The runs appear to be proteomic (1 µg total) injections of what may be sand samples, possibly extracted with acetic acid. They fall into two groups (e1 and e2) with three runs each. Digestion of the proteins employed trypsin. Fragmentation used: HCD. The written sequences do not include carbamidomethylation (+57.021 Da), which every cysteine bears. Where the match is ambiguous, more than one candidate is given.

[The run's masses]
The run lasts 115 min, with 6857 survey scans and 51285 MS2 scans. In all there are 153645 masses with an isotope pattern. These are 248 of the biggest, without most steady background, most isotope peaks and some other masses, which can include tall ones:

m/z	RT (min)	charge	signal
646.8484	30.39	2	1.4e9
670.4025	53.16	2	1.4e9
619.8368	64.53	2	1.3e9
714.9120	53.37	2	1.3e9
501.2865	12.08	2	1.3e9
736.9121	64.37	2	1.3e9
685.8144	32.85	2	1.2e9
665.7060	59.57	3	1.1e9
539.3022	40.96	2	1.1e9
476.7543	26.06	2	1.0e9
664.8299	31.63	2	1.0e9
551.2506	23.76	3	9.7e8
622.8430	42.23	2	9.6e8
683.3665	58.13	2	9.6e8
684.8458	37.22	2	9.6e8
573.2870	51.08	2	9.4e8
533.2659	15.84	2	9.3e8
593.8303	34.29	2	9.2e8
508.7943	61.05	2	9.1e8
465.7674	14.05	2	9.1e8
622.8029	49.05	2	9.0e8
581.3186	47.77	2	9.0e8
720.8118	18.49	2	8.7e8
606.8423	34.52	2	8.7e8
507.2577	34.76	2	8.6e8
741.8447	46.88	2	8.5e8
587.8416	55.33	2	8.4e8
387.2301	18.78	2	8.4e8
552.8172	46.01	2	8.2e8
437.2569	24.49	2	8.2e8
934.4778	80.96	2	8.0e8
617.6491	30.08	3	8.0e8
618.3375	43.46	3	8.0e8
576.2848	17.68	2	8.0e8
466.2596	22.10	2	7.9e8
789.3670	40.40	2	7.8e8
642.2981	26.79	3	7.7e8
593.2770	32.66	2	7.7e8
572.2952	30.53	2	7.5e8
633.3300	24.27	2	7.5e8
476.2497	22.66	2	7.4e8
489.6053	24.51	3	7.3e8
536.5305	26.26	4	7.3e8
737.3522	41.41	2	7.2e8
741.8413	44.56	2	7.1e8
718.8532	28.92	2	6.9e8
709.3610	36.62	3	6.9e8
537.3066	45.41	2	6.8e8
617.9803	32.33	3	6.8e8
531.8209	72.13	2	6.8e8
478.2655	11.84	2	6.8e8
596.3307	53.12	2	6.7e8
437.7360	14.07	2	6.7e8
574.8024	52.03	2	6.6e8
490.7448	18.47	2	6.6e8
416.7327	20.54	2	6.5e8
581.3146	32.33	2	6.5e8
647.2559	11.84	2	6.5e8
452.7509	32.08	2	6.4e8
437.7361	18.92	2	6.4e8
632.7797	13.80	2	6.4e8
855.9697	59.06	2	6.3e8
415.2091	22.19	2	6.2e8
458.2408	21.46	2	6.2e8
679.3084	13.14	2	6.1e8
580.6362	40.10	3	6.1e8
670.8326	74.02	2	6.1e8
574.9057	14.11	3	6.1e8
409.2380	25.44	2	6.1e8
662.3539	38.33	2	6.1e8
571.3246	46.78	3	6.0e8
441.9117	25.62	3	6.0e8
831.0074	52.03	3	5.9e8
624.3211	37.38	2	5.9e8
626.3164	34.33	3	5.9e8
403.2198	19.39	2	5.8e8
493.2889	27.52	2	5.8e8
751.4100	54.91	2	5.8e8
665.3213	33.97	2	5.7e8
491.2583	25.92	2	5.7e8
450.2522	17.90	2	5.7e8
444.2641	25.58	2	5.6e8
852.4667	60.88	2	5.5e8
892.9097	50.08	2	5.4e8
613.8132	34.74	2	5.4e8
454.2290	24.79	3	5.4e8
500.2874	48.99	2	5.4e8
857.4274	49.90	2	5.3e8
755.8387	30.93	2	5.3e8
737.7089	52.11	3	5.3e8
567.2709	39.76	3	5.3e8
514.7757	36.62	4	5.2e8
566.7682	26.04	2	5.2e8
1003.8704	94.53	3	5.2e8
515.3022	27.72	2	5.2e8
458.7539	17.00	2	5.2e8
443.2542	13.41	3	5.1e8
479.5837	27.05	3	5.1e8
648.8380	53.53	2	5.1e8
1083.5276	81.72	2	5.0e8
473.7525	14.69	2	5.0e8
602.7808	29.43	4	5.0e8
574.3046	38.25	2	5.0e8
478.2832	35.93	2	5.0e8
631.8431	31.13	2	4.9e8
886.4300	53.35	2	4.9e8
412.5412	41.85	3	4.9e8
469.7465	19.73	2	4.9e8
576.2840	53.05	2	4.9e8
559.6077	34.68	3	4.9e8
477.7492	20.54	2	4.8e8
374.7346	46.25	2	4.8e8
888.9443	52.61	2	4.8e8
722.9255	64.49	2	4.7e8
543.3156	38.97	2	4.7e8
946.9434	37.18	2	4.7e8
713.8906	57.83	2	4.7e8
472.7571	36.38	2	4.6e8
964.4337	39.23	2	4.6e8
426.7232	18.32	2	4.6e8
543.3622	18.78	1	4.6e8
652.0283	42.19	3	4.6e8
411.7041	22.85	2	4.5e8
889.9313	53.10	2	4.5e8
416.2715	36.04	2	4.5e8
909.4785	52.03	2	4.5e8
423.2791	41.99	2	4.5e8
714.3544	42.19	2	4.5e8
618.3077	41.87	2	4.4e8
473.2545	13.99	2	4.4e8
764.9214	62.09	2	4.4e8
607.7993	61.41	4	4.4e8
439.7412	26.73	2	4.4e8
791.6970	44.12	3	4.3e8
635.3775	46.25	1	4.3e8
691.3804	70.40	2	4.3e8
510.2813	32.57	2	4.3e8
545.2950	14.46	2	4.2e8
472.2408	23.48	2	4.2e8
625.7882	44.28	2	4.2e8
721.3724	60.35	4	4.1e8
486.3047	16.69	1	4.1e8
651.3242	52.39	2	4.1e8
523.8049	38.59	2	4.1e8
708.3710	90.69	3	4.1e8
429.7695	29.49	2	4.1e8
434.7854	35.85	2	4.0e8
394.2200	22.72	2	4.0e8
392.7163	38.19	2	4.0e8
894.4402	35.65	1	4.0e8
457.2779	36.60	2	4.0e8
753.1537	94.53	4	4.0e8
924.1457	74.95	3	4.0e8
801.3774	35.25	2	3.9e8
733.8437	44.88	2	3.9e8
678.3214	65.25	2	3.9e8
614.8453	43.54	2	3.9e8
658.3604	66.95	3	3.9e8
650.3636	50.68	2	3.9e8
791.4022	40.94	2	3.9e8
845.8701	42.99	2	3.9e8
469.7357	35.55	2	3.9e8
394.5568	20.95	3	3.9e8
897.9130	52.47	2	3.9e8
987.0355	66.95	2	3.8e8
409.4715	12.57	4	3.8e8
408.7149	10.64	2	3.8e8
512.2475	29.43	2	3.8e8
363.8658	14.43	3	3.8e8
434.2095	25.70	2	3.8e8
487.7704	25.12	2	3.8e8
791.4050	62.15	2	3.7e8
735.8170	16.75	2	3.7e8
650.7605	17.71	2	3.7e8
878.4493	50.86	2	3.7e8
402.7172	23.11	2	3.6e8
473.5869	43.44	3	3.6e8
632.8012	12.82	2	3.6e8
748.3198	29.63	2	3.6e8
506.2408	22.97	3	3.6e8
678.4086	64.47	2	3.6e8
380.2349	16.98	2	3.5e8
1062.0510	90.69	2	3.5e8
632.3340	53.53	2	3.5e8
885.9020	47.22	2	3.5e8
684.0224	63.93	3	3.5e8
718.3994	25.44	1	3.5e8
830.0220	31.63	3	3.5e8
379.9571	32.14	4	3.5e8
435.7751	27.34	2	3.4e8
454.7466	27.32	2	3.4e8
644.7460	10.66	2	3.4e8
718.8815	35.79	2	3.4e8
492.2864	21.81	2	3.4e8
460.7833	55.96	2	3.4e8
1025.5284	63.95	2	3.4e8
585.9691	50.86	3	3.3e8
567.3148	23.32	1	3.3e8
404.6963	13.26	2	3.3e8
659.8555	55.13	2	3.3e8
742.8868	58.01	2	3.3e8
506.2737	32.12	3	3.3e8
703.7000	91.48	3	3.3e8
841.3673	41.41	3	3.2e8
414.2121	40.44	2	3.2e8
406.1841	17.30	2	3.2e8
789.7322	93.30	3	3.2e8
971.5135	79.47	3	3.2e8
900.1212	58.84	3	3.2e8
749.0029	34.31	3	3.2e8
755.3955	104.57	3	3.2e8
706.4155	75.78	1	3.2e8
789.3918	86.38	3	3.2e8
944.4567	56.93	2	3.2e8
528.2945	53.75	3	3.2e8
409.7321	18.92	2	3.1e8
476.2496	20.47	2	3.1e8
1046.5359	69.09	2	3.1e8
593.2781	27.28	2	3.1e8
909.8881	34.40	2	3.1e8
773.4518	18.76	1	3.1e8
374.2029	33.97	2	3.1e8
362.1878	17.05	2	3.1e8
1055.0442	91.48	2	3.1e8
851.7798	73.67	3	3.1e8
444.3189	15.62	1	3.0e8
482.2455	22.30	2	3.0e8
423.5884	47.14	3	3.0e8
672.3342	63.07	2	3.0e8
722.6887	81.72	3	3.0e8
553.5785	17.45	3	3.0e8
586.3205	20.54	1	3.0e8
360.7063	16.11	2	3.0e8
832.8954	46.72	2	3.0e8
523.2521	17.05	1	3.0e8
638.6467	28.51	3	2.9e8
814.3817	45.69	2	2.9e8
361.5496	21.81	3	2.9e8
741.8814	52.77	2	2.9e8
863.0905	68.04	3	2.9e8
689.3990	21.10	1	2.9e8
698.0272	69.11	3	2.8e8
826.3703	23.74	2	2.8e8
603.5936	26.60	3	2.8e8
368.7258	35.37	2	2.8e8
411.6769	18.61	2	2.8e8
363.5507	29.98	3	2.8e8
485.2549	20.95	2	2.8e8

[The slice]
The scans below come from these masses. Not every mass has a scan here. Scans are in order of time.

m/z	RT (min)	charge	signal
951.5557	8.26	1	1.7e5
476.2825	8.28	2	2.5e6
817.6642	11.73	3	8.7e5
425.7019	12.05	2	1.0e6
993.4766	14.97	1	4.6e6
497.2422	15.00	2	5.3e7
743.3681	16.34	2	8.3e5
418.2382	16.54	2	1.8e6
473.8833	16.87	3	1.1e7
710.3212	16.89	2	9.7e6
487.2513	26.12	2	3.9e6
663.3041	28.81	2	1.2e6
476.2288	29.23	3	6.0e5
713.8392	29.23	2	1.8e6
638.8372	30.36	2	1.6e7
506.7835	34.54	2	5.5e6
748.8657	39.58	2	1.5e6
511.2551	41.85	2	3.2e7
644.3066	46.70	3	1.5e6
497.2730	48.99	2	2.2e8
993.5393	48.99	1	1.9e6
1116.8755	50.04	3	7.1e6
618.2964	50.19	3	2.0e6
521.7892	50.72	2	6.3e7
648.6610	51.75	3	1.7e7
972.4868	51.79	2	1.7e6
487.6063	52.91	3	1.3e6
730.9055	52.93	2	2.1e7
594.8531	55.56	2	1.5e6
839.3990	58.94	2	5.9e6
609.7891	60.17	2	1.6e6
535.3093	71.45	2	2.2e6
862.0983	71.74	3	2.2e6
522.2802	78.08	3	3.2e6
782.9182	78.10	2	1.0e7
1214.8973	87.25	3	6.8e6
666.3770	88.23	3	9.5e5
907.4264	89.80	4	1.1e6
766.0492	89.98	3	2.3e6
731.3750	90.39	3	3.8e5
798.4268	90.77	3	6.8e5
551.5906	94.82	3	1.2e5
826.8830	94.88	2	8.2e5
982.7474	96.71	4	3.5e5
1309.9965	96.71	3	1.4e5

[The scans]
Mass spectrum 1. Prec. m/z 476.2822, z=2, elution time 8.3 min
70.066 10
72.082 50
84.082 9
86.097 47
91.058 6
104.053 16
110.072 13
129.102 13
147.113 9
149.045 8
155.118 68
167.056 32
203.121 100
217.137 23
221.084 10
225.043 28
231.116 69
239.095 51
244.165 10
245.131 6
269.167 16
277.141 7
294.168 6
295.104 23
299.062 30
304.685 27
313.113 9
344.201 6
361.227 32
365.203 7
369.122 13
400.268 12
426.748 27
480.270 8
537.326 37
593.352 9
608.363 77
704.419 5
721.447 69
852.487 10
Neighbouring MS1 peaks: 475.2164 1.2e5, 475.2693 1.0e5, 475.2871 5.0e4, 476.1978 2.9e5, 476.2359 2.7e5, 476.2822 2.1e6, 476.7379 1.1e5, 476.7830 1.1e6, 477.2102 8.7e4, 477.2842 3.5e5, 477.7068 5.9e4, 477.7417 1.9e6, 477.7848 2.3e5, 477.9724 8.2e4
Suggested sequence: VMIAHRPK
Conf.: high
Annotated peaks: {"y1": 147.113, "y2": 244.165, "y3": 400.268, "y4": 537.326, "y4 2+": 269.167, "y5": 608.363, "y5 2+": 304.685, "y6": 721.447, "y6 2+": 361.227, "y7": 852.487, "y7 2+": 426.748, "b2": 231.116, "b3": 344.201, "y1-H2O": 129.102, "y6-NH3": 704.419, "a2": 203.121, "internal-MI-CO": 217.137, "internal-MI": 245.131, "internal-HR": 294.168, "internal-AHR": 365.203, "imm P": 70.066, "imm V": 72.082, "imm K-NH3": 84.082, "imm L/I": 86.097, "imm M": 104.053, "imm H": 110.072}

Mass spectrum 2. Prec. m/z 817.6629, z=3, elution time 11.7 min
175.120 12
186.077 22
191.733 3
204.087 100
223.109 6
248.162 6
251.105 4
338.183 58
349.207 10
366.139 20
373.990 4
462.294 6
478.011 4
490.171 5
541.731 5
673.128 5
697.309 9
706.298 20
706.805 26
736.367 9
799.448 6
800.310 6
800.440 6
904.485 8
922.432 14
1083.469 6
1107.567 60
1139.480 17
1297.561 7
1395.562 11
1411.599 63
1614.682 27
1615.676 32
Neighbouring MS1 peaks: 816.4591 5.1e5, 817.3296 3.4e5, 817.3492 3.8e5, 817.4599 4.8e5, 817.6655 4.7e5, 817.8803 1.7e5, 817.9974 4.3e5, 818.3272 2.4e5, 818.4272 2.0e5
Suggested sequence: NGTGCGENCLTTK carrying about 1038 Da of N-glycan of unsettled composition, taking the precursor as the M+1 isotope peak
Conf.: fairly high
Annotated peaks: {"y2": 248.162, "y3": 349.207, "y4": 462.294, "y6": 736.367, "y8": 922.432, "y9 2+": 541.731, "y10": 1139.480, "y12": 1297.561, "b5": 490.171, "oxonium HexNAc-H2O": 186.077, "oxonium HexNAc": 204.087, "oxonium HexHexNAc": 366.139, "Y0 2+": 706.298, "Y0": 1411.599, "Y1": 1614.682, "Y0 2+ 13C": 706.805, "Y1 13C": 1615.676}

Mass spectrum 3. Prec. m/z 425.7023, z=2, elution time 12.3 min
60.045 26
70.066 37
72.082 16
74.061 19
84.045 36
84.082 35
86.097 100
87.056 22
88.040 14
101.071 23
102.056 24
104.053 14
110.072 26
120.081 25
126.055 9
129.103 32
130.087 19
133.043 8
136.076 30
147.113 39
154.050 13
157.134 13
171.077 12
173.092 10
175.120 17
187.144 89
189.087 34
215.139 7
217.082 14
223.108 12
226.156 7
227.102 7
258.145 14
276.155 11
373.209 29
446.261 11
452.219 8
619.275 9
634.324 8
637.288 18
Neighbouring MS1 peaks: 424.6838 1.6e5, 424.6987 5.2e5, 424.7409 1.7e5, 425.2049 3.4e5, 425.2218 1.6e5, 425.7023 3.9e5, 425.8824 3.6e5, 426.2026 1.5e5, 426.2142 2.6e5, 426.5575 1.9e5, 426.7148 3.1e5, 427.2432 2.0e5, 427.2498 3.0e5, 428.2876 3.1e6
Suggested sequence: SENFPEK
Conf.: high
Annotated peaks: {"y1": 147.113, "y2": 276.155, "y3": 373.209, "y5": 634.324, "b2": 217.082, "y1-H2O": 129.103, "y1-NH3": 130.087, "y2-H2O": 258.145, "a1": 60.045, "a2": 189.087, "imm P": 70.066, "imm E-H2O": 84.045, "imm K-NH3": 84.082, "imm N": 87.056, "imm E": 102.056, "imm F": 120.081}

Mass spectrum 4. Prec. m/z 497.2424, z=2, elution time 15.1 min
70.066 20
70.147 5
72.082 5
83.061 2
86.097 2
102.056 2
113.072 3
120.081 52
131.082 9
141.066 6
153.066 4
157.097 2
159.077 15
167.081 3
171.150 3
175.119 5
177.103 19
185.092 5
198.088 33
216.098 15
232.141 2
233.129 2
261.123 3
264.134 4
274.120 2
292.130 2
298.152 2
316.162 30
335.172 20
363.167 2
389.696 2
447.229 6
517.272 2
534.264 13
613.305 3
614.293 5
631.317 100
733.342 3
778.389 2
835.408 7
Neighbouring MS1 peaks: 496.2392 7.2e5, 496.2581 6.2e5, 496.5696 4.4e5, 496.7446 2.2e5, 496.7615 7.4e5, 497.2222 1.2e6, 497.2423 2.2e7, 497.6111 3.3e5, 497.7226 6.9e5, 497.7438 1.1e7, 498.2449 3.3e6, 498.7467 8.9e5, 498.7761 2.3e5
Suggested sequence: ASGFPSTNGR
Conf.: high
Annotated peaks: {"y1": 175.119, "y2": 232.141, "y4": 447.229, "y5": 534.264, "y6": 631.317, "y6 2+": 316.162, "y7": 778.389, "y7 2+": 389.696, "y8": 835.408, "b2": 159.077, "b3": 216.098, "b4": 363.167, "y6-H2O": 613.305, "y6-NH3": 614.293, "b2-H2O": 141.066, "b3-H2O": 198.088, "a2": 131.082, "a4": 335.172, "internal-PS-CO": 157.097, "internal-PS-H2O": 167.081, "internal-PS": 185.092, "internal-SGF-H2O": 274.120, "internal-SGF": 292.130, "imm P": 70.066, "imm F": 120.081}

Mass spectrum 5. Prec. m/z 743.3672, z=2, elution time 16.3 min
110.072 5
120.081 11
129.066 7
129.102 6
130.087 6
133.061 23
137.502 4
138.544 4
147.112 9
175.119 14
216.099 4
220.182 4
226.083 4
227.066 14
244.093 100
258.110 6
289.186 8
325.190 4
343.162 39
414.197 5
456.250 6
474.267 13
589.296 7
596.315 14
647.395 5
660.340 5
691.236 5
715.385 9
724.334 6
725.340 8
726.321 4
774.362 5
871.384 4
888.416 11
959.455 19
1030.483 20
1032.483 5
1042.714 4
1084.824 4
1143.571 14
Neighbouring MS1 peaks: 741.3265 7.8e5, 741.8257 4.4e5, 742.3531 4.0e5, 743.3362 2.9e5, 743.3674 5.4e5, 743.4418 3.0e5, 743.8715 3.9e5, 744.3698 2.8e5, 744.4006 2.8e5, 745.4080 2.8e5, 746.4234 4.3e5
Suggested sequence: DQVLAANNAN(deam)GQAAK
Conf.: high
Annotated peaks: {"y1": 147.112, "y3": 289.186, "y5": 474.267, "y6": 589.296, "y7": 660.340, "y8": 774.362, "y9": 888.416, "y10": 959.455, "y11": 1030.483, "y12": 1143.571, "b2": 244.093, "b3": 343.162, "b4": 456.250, "y1-H2O": 129.102, "y1-NH3": 130.087, "y9-NH3": 871.384, "b2-H2O": 226.083, "b2-NH3": 227.066, "a2": 216.099}

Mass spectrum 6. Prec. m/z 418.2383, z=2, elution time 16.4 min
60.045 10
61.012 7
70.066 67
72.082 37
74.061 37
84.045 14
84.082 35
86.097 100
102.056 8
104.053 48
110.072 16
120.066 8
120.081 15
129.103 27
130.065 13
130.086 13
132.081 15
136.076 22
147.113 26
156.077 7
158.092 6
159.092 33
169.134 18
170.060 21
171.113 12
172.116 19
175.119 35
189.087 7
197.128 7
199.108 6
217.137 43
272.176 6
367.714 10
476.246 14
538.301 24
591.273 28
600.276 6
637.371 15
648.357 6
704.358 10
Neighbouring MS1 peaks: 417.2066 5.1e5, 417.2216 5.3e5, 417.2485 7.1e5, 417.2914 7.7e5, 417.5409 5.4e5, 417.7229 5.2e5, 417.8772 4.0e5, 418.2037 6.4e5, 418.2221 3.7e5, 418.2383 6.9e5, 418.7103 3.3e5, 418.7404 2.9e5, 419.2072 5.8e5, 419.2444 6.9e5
Suggested sequence: TPVTVYR
Conf.: high
Annotated peaks: {"y1": 175.119, "y4": 538.301, "y5": 637.371, "y6 2+": 367.714, "b2": 199.108, "y1-NH3": 158.092, "a1": 74.061, "a2": 171.113, "imm P": 70.066, "imm V": 72.082, "imm Y": 136.076}

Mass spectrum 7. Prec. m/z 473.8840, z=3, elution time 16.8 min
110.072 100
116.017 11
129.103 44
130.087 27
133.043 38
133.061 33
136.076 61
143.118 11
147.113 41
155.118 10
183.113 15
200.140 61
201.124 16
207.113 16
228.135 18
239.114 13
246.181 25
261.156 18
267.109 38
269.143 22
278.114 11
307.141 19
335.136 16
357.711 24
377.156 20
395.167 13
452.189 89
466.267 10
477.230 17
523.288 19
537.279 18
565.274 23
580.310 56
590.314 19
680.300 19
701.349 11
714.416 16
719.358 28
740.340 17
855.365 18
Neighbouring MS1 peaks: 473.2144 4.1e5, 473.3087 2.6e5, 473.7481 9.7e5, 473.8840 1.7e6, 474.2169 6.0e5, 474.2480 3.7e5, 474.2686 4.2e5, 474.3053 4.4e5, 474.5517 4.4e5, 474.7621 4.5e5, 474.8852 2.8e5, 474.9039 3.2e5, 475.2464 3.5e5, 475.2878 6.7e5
Suggested sequence: HEQGIDCGGGYVK
Conf.: high
Annotated peaks: {"y1": 147.113, "y2": 246.181, "y4": 466.267, "y5": 523.288, "y6": 580.310, "y7": 740.340, "y8": 855.365, "b2": 267.109, "b3": 395.167, "b4": 452.189, "b5": 565.274, "b6": 680.300, "y1-H2O": 129.103, "y1-NH3": 130.087, "b3-H2O": 377.156, "a2": 239.114, "a5": 537.279, "internal-GGY": 278.114, "internal-GGGY": 335.136, "imm H": 110.072, "imm C(cam)": 133.043, "imm Y": 136.076}

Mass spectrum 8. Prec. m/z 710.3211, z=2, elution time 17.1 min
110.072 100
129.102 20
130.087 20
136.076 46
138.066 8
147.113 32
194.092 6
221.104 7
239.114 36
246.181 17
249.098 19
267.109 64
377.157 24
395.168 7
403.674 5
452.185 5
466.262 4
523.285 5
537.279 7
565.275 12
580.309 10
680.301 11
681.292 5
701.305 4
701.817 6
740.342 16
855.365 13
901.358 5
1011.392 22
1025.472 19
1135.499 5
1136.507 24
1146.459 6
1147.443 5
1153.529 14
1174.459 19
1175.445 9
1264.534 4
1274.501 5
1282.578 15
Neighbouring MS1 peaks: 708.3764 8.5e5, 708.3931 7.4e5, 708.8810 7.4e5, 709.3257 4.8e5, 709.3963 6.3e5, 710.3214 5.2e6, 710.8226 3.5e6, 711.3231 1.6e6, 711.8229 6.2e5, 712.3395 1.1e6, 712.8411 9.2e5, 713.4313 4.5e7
The same neutral mass as scan 7, at another charge and at about the same time. Recurring here: scan 7's b6, y1, y2, y4, y5, y6, y7 and y8.
Suggested sequence: HEQGIDCGGGYVK
Conf.: high
Annotated peaks: {"y1": 147.113, "y2": 246.181, "y4": 466.262, "y5": 523.285, "y6": 580.309, "y7": 740.342, "y8": 855.365, "y10": 1025.472, "y11": 1153.529, "y12": 1282.578, "b2": 267.109, "b3": 395.168, "b4": 452.185, "b5": 565.275, "b6": 680.301, "b10": 1011.392, "b11": 1174.459, "y1-H2O": 129.102, "y1-NH3": 130.087, "y11-NH3": 1136.507, "b2-H2O": 249.098, "b3-H2O": 377.157, "a2": 239.114, "a5": 537.279, "a11": 1146.459, "imm H": 110.072, "imm Y": 136.076}

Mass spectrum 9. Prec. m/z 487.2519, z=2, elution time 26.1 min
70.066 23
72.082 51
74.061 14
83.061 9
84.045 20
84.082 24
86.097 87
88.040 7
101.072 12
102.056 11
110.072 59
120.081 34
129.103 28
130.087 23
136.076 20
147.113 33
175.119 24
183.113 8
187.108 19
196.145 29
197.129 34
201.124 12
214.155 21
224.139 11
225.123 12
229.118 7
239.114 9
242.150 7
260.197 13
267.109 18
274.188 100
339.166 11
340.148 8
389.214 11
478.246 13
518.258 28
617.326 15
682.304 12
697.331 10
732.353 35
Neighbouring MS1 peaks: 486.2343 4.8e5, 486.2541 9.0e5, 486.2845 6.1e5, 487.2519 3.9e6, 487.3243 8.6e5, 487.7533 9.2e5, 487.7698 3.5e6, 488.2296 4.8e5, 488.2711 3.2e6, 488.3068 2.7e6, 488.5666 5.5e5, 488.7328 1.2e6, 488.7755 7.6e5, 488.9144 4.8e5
Suggested sequence: QLDVEDVR
Conf.: high
Annotated peaks: {"y1": 175.119, "y2": 274.188, "y3": 389.214, "y4": 518.258, "y5": 617.326, "y6": 732.353, "b2": 242.150, "b2-H2O": 224.139, "b2-NH3": 225.123, "b3-H2O": 339.166, "b3-NH3": 340.148, "b6-H2O": 682.304, "a1": 101.072, "a2": 214.155, "prec-H2O 2+": 478.246, "internal-LD-CO": 201.124, "internal-LD": 229.118, "imm V": 72.082, "imm E-H2O": 84.045, "imm L/I": 86.097, "imm D": 88.040, "imm E": 102.056}

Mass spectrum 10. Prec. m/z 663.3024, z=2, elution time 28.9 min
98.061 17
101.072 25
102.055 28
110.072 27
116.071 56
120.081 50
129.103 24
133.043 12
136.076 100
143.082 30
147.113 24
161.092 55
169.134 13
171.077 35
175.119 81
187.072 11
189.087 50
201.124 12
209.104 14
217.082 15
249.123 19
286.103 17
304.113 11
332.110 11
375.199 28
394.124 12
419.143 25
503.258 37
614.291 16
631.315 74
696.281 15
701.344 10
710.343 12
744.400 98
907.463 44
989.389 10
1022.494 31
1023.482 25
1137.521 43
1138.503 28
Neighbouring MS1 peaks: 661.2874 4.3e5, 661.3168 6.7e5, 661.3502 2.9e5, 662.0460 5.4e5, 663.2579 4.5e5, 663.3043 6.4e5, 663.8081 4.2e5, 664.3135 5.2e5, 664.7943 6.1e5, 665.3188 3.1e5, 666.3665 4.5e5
Suggested sequence: STDDYLQQAER
Conf.: high
Annotated peaks: {"y1": 175.119, "y3": 375.199, "y4": 503.258, "y5": 631.315, "y6": 744.400, "y7": 907.463, "y8": 1022.494, "y9": 1137.521, "b2": 189.087, "b3": 304.113, "b4": 419.143, "y5-NH3": 614.291, "b2-H2O": 171.077, "b3-H2O": 286.103, "a2": 161.092, "internal-TD": 217.082, "internal-TDD": 332.110, "internal-DDY": 394.124, "imm Q": 101.072, "imm E": 102.055, "imm Y": 136.076}

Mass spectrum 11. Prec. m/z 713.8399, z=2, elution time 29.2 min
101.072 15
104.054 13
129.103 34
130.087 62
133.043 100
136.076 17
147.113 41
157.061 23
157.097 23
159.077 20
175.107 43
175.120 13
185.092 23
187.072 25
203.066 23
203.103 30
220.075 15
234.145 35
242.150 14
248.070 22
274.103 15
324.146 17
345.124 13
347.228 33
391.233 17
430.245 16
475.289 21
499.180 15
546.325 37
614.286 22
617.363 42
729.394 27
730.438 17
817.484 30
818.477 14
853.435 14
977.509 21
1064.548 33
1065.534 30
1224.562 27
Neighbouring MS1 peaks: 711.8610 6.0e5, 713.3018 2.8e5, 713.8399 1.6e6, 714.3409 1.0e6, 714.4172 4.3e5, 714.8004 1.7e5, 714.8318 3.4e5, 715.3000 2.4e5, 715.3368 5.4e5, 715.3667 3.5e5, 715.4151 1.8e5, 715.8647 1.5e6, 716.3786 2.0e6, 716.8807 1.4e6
Suggested sequence: TTCSCSLAAQLSK
Conf.: high
Annotated peaks: {"y1": 147.113, "y2": 234.145, "y3": 347.228, "y4": 475.289, "y5": 546.325, "y6": 617.363, "y7": 730.438, "y8": 817.484, "y9": 977.509, "y10": 1064.548, "y11": 1224.562, "b2": 203.103, "y1-H2O": 129.103, "y1-NH3": 130.087, "b2-H2O": 185.092, "b3-H2O": 345.124, "a2": 175.107, "internal-CS-CO": 220.075, "internal-QL": 242.150, "internal-CS": 248.070, "imm Q": 101.072, "imm C(cam)": 133.043}

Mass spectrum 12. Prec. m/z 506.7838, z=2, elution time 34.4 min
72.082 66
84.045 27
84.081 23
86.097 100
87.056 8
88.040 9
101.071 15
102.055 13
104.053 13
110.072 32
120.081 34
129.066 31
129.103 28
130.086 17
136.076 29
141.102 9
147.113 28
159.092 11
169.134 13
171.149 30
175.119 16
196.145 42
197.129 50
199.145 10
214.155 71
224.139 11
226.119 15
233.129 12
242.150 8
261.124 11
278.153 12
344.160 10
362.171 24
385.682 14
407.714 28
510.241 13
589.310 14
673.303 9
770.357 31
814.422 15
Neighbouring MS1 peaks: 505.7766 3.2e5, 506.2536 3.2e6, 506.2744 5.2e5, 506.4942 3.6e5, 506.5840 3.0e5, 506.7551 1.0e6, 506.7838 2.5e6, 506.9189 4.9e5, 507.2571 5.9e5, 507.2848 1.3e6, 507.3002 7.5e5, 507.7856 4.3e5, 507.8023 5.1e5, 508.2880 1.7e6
Suggested sequence: unassigned

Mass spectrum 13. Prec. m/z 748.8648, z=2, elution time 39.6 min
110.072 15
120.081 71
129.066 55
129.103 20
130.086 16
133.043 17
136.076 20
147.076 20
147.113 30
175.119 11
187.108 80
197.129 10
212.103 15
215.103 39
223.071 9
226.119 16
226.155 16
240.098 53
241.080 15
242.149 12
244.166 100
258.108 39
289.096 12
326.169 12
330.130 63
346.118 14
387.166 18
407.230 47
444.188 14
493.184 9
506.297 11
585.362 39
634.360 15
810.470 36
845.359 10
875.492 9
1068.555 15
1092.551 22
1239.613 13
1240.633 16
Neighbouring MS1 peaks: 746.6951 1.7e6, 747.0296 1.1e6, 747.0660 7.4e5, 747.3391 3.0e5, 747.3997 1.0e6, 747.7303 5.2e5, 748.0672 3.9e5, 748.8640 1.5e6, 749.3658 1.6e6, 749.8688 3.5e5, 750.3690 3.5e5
Suggested sequence: EQFGCQIQVYPK
Conf.: high
Annotated peaks: {"y1": 147.113, "y2": 244.166, "y3": 407.230, "y4": 506.297, "y5": 634.360, "y7": 875.492, "y9": 1092.551, "y10": 1239.613, "b2": 258.108, "y1-H2O": 129.103, "y1-NH3": 130.086, "y2-H2O": 226.155, "b2-H2O": 240.098, "b2-NH3": 241.080, "b3-H2O": 387.166, "b4-H2O": 444.188, "b7-H2O": 845.359, "internal-QI": 242.149, "internal-CQ": 289.096, "internal-GCQ": 346.118, "internal-QFGC": 493.184, "imm F": 120.081, "imm C(cam)": 133.043, "imm Y": 136.076}

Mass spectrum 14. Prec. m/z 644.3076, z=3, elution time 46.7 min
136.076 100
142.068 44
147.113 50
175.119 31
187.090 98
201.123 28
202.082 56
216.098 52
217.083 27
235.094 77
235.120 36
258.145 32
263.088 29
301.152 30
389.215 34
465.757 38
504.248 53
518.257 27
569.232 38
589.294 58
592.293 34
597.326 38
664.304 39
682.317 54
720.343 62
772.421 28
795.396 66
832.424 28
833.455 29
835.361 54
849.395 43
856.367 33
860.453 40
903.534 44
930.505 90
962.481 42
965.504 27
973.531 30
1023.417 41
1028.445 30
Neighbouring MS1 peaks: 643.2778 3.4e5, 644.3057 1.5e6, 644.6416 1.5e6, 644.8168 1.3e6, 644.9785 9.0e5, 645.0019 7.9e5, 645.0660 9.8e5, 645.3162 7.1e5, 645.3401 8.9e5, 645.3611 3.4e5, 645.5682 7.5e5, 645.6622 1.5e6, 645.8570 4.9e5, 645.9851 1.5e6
Suggested sequence: NTHESLLLGMDMAENQK
Conf.: high
Annotated peaks: {"y1": 147.113, "y3": 389.215, "y4": 518.257, "y5": 589.294, "y6": 720.343, "y7": 835.361, "y9": 1023.417, "b2": 216.098, "b5": 569.232, "b6": 682.317, "b7": 795.396, "b9": 965.504, "y2-NH3": 258.145, "y15-H2O 2+": 849.395, "b6-H2O": 664.304}

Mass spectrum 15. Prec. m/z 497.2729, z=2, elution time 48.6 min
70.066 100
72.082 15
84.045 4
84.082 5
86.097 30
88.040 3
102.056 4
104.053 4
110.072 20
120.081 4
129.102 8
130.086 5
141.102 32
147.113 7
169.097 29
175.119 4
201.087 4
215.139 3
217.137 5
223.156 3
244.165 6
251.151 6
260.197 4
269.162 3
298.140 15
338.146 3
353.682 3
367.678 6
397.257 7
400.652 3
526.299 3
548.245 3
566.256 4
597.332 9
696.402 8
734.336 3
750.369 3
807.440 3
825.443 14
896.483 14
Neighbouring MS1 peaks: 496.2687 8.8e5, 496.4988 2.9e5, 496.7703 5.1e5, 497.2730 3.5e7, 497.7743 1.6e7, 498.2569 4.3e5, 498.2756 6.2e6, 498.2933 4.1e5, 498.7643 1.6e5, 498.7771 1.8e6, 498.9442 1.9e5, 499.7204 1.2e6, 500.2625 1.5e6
Suggested sequence: PAEVAEHLK
Conf.: high
Annotated peaks: {"y1": 147.113, "y2": 260.197, "y3": 397.257, "y4": 526.299, "y5": 597.332, "y6": 696.402, "y7": 825.443, "y8": 896.483, "b2": 169.097, "b3": 298.140, "b7 2+": 367.678, "y1-H2O": 129.102, "y1-NH3": 130.086, "y7-H2O": 807.440, "a2": 141.102, "internal-AE": 201.087, "internal-HL-CO": 223.156, "internal-HL": 251.151, "internal-AEH": 338.146, "imm P": 70.066, "imm V": 72.082, "imm E-H2O": 84.045, "imm K-NH3": 84.082, "imm L/I": 86.097, "imm E": 102.056, "imm H": 110.072}

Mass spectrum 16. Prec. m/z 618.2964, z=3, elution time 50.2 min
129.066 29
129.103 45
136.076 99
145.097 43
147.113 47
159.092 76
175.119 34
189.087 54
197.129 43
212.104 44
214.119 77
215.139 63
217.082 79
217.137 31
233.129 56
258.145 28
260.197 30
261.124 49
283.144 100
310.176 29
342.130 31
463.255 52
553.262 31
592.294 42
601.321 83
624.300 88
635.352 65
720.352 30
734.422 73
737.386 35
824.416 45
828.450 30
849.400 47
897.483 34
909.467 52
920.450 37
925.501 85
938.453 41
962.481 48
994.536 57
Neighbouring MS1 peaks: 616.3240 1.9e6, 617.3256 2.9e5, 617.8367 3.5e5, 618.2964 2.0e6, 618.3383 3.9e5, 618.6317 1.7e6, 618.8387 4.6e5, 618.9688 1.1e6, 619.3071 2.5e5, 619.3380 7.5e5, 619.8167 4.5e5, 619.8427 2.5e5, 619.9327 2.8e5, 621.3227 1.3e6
Suggested sequence: TAWEEAQVNSLADQYK
Conf.: fairly high
Annotated peaks: {"y1": 147.113, "y2": 310.176, "y4": 553.262, "y5": 624.300, "y6": 737.386, "y7": 824.416, "y8": 938.453, "y1-H2O": 129.103, "y6-NH3": 720.352, "y8-H2O": 920.450, "a2": 145.097, "imm Y": 136.076, "imm W": 159.092}

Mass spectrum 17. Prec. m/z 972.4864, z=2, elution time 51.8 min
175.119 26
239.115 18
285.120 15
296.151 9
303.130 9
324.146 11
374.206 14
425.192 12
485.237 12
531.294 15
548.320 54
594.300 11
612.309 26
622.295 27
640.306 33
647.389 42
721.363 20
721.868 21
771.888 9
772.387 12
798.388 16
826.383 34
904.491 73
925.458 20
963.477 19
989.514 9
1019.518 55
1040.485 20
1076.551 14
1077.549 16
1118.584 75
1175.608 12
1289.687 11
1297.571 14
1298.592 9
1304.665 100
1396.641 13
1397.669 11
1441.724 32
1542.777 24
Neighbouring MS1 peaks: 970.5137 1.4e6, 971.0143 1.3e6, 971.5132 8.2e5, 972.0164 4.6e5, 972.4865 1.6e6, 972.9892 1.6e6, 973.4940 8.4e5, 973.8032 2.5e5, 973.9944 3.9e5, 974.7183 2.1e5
Suggested sequence: SGTGVTHWVDGAEVPYLR
Conf.: high
Annotated peaks: {"y1": 175.119, "y4": 548.320, "y5": 647.389, "y8": 904.491, "y9": 1019.518, "y10": 1118.584, "y11": 1304.665, "y12": 1441.724, "y12 2+": 721.363, "y13": 1542.777, "y13 2+": 771.888, "b4": 303.130, "b7": 640.306, "b8": 826.383, "b9": 925.458, "b10": 1040.485, "b13": 1297.571, "b14": 1396.641, "y4-NH3": 531.294, "b4-H2O": 285.120, "b6-H2O": 485.237, "b7-H2O": 622.295, "a7": 612.309, "a8": 798.388, "prec-H2O 2+": 963.477, "internal-TH": 239.115, "internal-HW-CO": 296.151, "internal-HW": 324.146, "internal-PYL": 374.206, "internal-THW": 425.192, "y12 2+ 13C": 721.868, "y13 2+ 13C": 772.387}

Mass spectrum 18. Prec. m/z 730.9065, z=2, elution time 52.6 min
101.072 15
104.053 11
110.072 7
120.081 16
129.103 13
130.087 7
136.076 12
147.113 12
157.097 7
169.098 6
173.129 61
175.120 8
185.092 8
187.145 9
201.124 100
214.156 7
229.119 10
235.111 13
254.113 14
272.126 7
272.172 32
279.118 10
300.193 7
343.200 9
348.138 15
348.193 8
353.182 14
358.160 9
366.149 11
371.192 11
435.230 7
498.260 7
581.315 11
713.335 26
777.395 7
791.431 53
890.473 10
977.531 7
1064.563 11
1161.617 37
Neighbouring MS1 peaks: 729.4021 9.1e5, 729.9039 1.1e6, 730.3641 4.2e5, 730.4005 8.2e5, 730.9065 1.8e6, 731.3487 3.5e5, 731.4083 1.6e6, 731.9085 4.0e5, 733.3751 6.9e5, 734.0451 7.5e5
Suggested sequence: TVVPSSVPALSEFK
Conf.: fairly high
Annotated peaks: {"y1": 147.113, "y7": 791.431, "y9": 977.531, "y10": 1064.563, "y11": 1161.617, "y11 2+": 581.315, "b2": 201.124, "b3": 300.193, "y1-H2O": 129.103, "y1-NH3": 130.087, "a2": 173.129, "internal-PS-CO": 157.097, "internal-PA": 169.098, "internal-PS": 185.092, "internal-PSS-H2O": 254.113, "internal-PSS": 272.126, "internal-VPSS": 371.192, "internal-PALSE": 498.260, "imm F": 120.081}

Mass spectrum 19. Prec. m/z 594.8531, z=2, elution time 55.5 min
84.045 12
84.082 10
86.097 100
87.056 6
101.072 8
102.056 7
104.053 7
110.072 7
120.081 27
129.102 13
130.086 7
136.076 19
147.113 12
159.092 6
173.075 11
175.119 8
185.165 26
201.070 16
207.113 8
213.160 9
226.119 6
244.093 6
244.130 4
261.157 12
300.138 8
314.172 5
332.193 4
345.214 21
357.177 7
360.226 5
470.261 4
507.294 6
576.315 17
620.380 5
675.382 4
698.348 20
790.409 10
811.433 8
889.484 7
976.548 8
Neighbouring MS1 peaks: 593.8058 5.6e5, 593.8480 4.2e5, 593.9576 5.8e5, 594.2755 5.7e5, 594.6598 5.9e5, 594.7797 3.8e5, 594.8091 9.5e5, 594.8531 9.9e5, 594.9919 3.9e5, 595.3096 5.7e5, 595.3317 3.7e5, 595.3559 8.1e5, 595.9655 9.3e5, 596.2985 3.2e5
Suggested sequence: VLDQLLFVNK
Conf.: high
Annotated peaks: {"y1": 147.113, "y2": 261.157, "y3": 360.226, "y4": 507.294, "y5": 620.380, "y8": 976.548, "b2": 213.160, "y1-H2O": 129.102, "y1-NH3": 130.086, "y2-NH3": 244.130, "a2": 185.165, "internal-DQ": 244.093, "internal-LDQ": 357.177, "internal-LDQL": 470.261, "imm Q-NH3": 84.045, "imm K-NH3": 84.082, "imm L/I": 86.097, "imm N": 87.056, "imm Q": 101.072, "imm F": 120.081}

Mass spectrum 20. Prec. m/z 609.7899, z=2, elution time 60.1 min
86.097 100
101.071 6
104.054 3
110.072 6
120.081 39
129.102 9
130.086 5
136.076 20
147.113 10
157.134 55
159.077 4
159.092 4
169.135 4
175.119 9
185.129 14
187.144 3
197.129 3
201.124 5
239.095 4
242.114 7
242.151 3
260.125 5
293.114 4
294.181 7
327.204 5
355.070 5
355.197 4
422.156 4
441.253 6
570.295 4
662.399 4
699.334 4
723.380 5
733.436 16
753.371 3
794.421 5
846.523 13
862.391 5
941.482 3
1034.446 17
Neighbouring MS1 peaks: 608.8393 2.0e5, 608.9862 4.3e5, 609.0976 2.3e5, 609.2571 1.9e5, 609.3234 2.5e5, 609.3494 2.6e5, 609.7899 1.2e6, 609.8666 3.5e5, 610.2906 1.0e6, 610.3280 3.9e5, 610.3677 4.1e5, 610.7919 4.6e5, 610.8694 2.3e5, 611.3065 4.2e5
Suggested sequence: ALGDYEEFFK
Conf.: high
Annotated peaks: {"y1": 147.113, "y2": 294.181, "y3": 441.253, "y4": 570.295, "y5": 699.334, "y6": 862.391, "y8": 1034.446, "b2": 185.129, "b3": 242.151, "y1-H2O": 129.102, "y1-NH3": 130.086, "a2": 157.134, "internal-YE": 293.114, "internal-YEE": 422.156, "imm L/I": 86.097, "imm F": 120.081, "imm Y": 136.076}

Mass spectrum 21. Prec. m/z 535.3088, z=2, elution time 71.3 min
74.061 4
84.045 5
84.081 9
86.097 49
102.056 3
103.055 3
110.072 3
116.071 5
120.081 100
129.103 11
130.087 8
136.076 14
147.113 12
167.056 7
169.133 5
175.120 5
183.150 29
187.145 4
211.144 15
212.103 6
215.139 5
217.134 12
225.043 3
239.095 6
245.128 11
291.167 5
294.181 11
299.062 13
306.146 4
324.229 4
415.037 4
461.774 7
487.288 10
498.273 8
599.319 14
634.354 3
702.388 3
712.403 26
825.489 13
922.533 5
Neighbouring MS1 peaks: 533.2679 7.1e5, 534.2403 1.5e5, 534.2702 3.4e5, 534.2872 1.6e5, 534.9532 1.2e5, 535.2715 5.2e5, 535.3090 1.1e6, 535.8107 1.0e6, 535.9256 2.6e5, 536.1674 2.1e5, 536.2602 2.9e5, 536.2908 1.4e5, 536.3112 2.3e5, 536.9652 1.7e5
Suggested sequence: FPILTGFFK
Conf.: high
Annotated peaks: {"y1": 147.113, "y2": 294.181, "y4": 498.273, "y5": 599.319, "y6": 712.403, "y7": 825.489, "y8": 922.533, "y8 2+": 461.774, "b2": 245.128, "y1-H2O": 129.103, "y1-NH3": 130.087, "a2": 217.134, "internal-PI-CO": 183.150, "internal-LT-CO": 187.145, "internal-PI": 211.144, "internal-LT": 215.139, "internal-TGF": 306.146, "internal-PIL": 324.229, "imm T": 74.061, "imm K-NH3": 84.081, "imm L/I": 86.097, "imm F": 120.081}

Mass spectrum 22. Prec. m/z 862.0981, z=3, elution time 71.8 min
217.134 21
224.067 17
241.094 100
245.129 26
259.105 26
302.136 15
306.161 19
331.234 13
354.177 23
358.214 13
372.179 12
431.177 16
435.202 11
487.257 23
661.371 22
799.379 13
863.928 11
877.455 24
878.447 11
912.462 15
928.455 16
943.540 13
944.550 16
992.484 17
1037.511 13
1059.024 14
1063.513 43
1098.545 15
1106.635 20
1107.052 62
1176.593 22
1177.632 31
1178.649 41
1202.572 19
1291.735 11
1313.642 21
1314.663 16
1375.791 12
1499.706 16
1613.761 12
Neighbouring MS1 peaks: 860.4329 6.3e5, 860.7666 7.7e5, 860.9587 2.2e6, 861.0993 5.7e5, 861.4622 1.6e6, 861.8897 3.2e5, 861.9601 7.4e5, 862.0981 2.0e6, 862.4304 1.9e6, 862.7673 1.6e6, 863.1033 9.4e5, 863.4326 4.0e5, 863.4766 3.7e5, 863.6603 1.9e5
Suggested sequence: NGSIPFIELNGEHIADTDLIEMR
Conf.: high
Annotated peaks: {"y2": 306.161, "y3": 435.202, "y5": 661.371, "y7": 877.455, "y8": 992.484, "y9": 1063.513, "y10": 1176.593, "y11": 1313.642, "y13": 1499.706, "y14": 1613.761, "y15 2+": 863.928, "y16 2+": 928.455, "y19 2+": 1107.052, "b3": 259.105, "y19-NH3 2+": 1098.545, "b3-H2O": 241.094, "b4-H2O": 354.177, "internal-PF-CO": 217.134, "internal-PF": 245.129, "internal-IPF": 358.214, "internal-PFIE": 487.257}

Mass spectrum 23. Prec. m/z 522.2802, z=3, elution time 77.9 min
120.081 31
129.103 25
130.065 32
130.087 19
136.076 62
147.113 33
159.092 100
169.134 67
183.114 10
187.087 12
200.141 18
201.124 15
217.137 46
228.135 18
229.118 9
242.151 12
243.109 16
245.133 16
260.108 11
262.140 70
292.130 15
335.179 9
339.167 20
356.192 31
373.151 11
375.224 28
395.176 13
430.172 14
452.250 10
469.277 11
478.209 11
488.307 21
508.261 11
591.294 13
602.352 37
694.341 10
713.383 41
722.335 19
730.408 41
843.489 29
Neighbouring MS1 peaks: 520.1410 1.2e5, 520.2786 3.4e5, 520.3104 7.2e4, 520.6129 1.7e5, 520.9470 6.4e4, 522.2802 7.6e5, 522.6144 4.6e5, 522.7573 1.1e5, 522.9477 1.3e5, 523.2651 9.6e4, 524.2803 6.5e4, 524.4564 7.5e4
Suggested sequence: LMAGYWLQNLIDK
Conf.: high
Annotated peaks: {"y1": 147.113, "y2": 262.140, "y3": 375.224, "y4": 488.307, "y5": 602.352, "y6": 730.408, "y7": 843.489, "b2": 245.133, "b6": 722.335, "y1-H2O": 129.103, "y1-NH3": 130.087, "y6-NH3": 713.383, "a2": 217.137, "a6": 694.341, "internal-NL-CO": 200.141, "internal-ID-CO": 201.124, "internal-NL": 228.135, "internal-ID": 229.118, "internal-LQ": 242.151, "internal-QN": 243.109, "internal-MAG": 260.108, "internal-AGY": 292.130, "internal-LQN": 356.192, "internal-LQNL": 469.277, "internal-AGYW": 478.209, "internal-YWLQ": 591.294, "imm Y": 136.076, "imm W": 159.092}

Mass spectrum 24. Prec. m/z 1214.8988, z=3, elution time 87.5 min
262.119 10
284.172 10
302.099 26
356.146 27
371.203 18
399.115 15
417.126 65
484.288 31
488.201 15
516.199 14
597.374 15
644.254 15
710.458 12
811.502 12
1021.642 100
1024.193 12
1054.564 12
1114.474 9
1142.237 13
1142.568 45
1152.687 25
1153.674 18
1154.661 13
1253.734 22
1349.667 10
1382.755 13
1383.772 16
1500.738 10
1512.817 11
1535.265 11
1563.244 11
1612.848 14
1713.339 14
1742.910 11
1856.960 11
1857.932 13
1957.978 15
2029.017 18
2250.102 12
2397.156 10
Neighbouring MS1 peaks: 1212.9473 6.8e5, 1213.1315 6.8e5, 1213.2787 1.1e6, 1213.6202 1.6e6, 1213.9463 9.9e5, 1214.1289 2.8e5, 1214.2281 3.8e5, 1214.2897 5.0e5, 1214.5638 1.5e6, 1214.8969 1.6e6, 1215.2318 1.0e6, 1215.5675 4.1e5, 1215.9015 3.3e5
Suggested sequence: DSDDVGAGDQGIM(ox)FGYATDETEEAMPLTLLLSHK
Conf.: low
Annotated peaks: {"y2": 284.172, "y3": 371.203, "y4": 484.288, "y5": 597.374, "y6": 710.458, "y7": 811.502, "y9": 1021.642, "y10": 1152.687}

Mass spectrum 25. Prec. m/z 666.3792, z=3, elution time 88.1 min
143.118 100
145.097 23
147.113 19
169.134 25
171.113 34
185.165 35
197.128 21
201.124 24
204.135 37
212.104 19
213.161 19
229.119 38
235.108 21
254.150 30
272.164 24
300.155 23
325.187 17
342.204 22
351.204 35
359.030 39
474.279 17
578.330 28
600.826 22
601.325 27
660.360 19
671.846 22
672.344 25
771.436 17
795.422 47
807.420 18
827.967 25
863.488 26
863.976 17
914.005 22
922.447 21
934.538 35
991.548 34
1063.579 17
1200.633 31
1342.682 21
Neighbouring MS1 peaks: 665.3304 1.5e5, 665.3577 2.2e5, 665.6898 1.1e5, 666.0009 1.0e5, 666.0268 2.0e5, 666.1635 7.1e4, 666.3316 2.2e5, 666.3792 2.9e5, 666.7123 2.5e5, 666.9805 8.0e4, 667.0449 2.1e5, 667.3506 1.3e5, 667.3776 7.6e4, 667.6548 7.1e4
Suggested sequence: GLTALDLLHESGLVNLFGK
Conf.: fairly high
Annotated peaks: {"y1": 147.113, "y2": 204.135, "y3": 351.204, "y5": 578.330, "y11": 1200.633, "y11 2+": 600.826, "y15 2+": 827.967, "y16 2+": 863.488, "y17 2+": 914.005, "b2": 171.113, "b3": 272.164, "b9": 934.538, "b10": 1063.579, "b3-H2O": 254.150, "b4-H2O": 325.187, "a2": 143.118, "prec-H2O 3+": 660.360, "internal-LV-CO": 185.165, "internal-LD-CO": 201.124, "internal-LV": 213.161, "internal-LD": 229.119, "internal-ALD": 300.155, "internal-LDL": 342.204, "y11 2+ 13C": 601.325}

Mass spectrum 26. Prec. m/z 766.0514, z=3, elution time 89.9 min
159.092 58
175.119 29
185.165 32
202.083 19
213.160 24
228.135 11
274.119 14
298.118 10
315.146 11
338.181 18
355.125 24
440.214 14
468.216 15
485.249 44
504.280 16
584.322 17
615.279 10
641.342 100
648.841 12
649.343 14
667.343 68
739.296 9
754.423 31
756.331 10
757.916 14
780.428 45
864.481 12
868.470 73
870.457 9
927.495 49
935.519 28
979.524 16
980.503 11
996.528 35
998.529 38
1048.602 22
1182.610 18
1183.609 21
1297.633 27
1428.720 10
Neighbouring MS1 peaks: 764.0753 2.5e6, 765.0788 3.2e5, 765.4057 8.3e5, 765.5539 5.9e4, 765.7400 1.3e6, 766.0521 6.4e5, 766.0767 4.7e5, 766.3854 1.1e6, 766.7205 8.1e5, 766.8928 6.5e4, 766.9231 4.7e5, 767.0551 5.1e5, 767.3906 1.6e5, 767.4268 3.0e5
Suggested sequence: NSNEGLSALLDWQNLGVFYR
Conf.: high
Annotated peaks: {"y1": 175.119, "y2": 338.181, "y3": 485.249, "y4": 584.322, "y5": 641.342, "y6": 754.423, "y7": 868.470, "y8": 996.528, "y9": 1182.610, "y10": 1297.633, "b2": 202.083, "b6": 615.279, "b3-H2O": 298.118, "internal-NL": 228.135, "internal-WQ": 315.146, "imm W": 159.092}
Probable co-eluting peptide: VLAQGIHFSASNAAFLYETVR [z=3] - b2 213.160, y4 504.280, y5 667.343, y6 780.428, y7 927.495, y8 998.529, y10 1183.609, y13 1428.720

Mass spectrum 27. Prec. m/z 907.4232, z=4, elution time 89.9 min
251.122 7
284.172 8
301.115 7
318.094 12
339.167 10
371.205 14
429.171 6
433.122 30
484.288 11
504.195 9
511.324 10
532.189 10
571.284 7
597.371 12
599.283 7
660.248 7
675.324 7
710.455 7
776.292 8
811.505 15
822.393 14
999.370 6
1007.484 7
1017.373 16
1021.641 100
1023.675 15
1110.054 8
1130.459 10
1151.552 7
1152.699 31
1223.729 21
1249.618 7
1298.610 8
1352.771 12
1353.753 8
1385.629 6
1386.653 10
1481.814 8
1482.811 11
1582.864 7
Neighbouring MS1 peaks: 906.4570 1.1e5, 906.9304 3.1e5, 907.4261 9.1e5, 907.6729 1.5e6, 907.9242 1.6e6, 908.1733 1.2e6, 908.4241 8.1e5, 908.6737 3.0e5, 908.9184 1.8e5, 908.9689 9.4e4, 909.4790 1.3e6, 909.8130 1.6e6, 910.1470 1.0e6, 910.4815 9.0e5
Suggested sequence: DSDDVGAGDQGIMFGYATDETEEAMPLTLLLSHK
Conf.: high
Annotated peaks: {"y2": 284.172, "y3": 371.205, "y4": 484.288, "y5": 597.371, "y6": 710.455, "y7": 811.505, "y9": 1021.641, "y9 2+": 511.324, "y10": 1152.699, "y11": 1223.729, "y12": 1352.771, "y13": 1481.814, "y14": 1582.864, "y20 2+": 1110.054, "b3": 318.094, "b4": 433.122, "b5": 532.189, "b7": 660.248, "b11": 1017.373, "b12": 1130.459, "b11-H2O": 999.370, "a5": 504.195, "internal-GDQ": 301.115, "y13 13C": 1482.811}

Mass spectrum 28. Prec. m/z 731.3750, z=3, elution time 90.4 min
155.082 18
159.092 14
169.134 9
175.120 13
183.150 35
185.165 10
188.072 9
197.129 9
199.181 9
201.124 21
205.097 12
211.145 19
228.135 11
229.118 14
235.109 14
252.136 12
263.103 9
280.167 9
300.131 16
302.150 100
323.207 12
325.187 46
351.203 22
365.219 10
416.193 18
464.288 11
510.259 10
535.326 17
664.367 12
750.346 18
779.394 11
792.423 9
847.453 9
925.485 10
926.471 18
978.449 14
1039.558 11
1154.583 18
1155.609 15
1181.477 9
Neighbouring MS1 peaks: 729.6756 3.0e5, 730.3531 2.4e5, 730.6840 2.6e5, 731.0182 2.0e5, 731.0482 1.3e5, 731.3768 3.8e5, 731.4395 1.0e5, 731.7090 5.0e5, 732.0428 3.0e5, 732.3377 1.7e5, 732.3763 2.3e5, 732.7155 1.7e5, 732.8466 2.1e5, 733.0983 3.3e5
Suggested sequence: GPPVLAEDFLDINGQPINPW
Conf.: high
Annotated peaks: {"y1": 205.097, "y2": 302.150, "y3": 416.193, "b2": 155.082, "b3": 252.136, "b4": 351.203, "b5": 464.288, "b6": 535.326, "b7": 664.367, "b8": 779.394, "b9": 926.471, "b10": 1039.558, "b11": 1154.583, "a4": 323.207, "internal-PV-CO": 169.134, "internal-PI-CO": 183.150, "internal-PV": 197.129, "internal-LD-CO": 201.124, "internal-PI": 211.145, "internal-IN": 228.135, "internal-LD": 229.118, "internal-DF-CO": 235.109, "internal-DF": 263.103, "internal-NGQ": 300.131, "internal-PIN": 325.187, "imm W": 159.092}

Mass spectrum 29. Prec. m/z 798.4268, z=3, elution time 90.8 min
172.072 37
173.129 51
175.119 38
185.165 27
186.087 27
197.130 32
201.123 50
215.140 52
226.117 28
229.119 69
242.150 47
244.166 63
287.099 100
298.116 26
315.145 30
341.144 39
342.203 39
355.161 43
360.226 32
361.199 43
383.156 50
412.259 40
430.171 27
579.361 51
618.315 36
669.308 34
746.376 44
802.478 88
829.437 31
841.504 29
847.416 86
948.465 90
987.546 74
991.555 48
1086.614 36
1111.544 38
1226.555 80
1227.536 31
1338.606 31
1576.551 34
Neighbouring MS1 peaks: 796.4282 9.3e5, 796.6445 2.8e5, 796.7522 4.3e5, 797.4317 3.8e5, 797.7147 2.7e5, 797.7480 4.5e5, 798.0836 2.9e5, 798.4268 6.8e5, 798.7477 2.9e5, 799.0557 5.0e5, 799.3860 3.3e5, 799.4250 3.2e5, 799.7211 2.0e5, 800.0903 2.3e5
Suggested sequence: unknown

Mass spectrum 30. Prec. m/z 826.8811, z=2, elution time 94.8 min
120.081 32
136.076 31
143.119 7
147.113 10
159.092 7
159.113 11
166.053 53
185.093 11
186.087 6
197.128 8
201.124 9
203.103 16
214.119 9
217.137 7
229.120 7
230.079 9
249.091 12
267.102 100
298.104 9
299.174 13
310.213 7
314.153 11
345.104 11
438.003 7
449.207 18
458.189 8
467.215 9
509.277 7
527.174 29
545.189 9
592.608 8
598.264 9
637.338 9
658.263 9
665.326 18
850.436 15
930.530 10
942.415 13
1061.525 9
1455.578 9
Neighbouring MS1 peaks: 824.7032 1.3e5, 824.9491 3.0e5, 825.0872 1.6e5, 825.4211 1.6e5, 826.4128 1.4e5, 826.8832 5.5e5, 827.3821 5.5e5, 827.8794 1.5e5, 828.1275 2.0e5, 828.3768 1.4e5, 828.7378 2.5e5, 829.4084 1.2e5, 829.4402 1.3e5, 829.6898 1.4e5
Suggested sequence: EADNDIVNAIMSLTM(ox)
Conf.: high
Annotated peaks: {"y1": 166.053, "y2": 267.102, "y4": 467.215, "y5": 598.264, "b5": 545.189, "b6": 658.263, "b9": 942.415, "y2-CH4SO": 203.103, "y2-H2O": 249.091, "y4-H2O": 449.207, "b3-H2O": 298.104, "b5-H2O": 527.174, "internal-NA": 186.087, "internal-SL": 201.124, "internal-VN": 214.119, "internal-DI": 229.120, "internal-DN": 230.079, "internal-NAI": 299.174, "internal-DND": 345.104, "internal-DNDI": 458.189}

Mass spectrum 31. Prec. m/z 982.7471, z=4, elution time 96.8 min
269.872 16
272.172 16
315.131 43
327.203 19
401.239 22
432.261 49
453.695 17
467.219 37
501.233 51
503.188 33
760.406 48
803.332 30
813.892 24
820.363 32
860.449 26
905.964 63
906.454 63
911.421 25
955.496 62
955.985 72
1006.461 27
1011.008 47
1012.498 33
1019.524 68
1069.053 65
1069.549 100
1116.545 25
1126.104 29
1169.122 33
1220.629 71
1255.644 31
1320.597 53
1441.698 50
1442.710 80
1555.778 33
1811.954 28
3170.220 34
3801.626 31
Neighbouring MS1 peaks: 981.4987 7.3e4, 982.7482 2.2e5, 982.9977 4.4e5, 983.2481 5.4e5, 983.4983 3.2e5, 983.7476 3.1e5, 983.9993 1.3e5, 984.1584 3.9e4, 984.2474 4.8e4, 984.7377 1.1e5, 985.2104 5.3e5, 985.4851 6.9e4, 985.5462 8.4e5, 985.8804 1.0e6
Suggested sequence: AFWNSDVSVQADVATSLVQVANALGANHTTTPTEWVK
Conf.: fairly high
Annotated peaks: {"y3": 432.261, "y7": 860.449, "y13": 1441.698, "y17 2+": 905.964, "y18 2+": 955.496, "y19 2+": 1019.524, "y20 2+": 1069.053, "y22 2+": 1169.122, "b7": 820.363, "b9": 1006.461, "b12": 1320.597, "y19-NH3 2+": 1011.008, "b4-H2O": 501.233, "b7-NH3": 803.332, "internal-QAD": 315.131, "internal-VQV": 327.203, "internal-TSLV": 401.239, "internal-WNSD": 503.188, "y20 2+ 13C": 1069.549, "y13 13C": 1442.710}

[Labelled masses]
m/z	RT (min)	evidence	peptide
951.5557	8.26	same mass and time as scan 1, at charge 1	VMIAHRPK
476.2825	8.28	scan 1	VMIAHRPK
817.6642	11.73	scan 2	NGTGCGENCLTTK, glycosylated (about 1038 Da of glycan, composition uncertain), taking the precursor as the M+1 isotope peak
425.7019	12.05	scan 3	SENFPEK
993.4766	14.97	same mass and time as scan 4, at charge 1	ASGFPSTNGR
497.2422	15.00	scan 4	ASGFPSTNGR
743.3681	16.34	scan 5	DQVLAANNAN(deam)GQAAK
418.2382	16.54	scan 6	TPVTVYR
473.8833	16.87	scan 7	HEQGIDCGGGYVK
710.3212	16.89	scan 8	HEQGIDCGGGYVK
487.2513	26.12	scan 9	QLDVEDVR
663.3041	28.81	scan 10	STDDYLQQAER
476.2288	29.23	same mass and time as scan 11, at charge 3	TTCSCSLAAQLSK
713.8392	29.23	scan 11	TTCSCSLAAQLSK
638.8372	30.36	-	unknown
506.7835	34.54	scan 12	unknown
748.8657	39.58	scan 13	EQFGCQIQVYPK
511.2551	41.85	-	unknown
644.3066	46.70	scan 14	NTHESLLLGMDMAENQK
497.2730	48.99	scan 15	PAEVAEHLK
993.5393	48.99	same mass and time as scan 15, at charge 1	PAEVAEHLK
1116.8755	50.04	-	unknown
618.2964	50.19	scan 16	TAWEEAQVNSLADQYK
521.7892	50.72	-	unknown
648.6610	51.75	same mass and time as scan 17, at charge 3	SGTGVTHWVDGAEVPYLR
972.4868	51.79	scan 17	SGTGVTHWVDGAEVPYLR
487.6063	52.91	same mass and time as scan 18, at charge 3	TVVPSSVPALSEFK
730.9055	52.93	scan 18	TVVPSSVPALSEFK
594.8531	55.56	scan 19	VLDQLLFVNK
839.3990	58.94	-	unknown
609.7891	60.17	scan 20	ALGDYEEFFK
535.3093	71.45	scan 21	FPILTGFFK
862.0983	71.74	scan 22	NGSIPFIELNGEHIADTDLIEMR
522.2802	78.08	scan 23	LMAGYWLQNLIDK
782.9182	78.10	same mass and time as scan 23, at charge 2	LMAGYWLQNLIDK
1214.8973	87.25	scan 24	DSDDVGAGDQGIM(ox)FGYATDETEEAMPLTLLLSHK (uncertain)
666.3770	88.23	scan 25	GLTALDLLHESGLVNLFGK
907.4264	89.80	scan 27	DSDDVGAGDQGIMFGYATDETEEAMPLTLLLSHK
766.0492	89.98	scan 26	NSNEGLSALLDWQNLGVFYR
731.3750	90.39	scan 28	GPPVLAEDFLDINGQPINPW
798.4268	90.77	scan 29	unknown
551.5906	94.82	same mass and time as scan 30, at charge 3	EADNDIVNAIMSLTM(ox)
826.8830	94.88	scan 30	EADNDIVNAIMSLTM(ox)
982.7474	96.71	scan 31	AFWNSDVSVQADVATSLVQVANALGANHTTTPTEWVK
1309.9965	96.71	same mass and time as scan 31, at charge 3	AFWNSDVSVQADVATSLVQVANALGANHTTTPTEWVK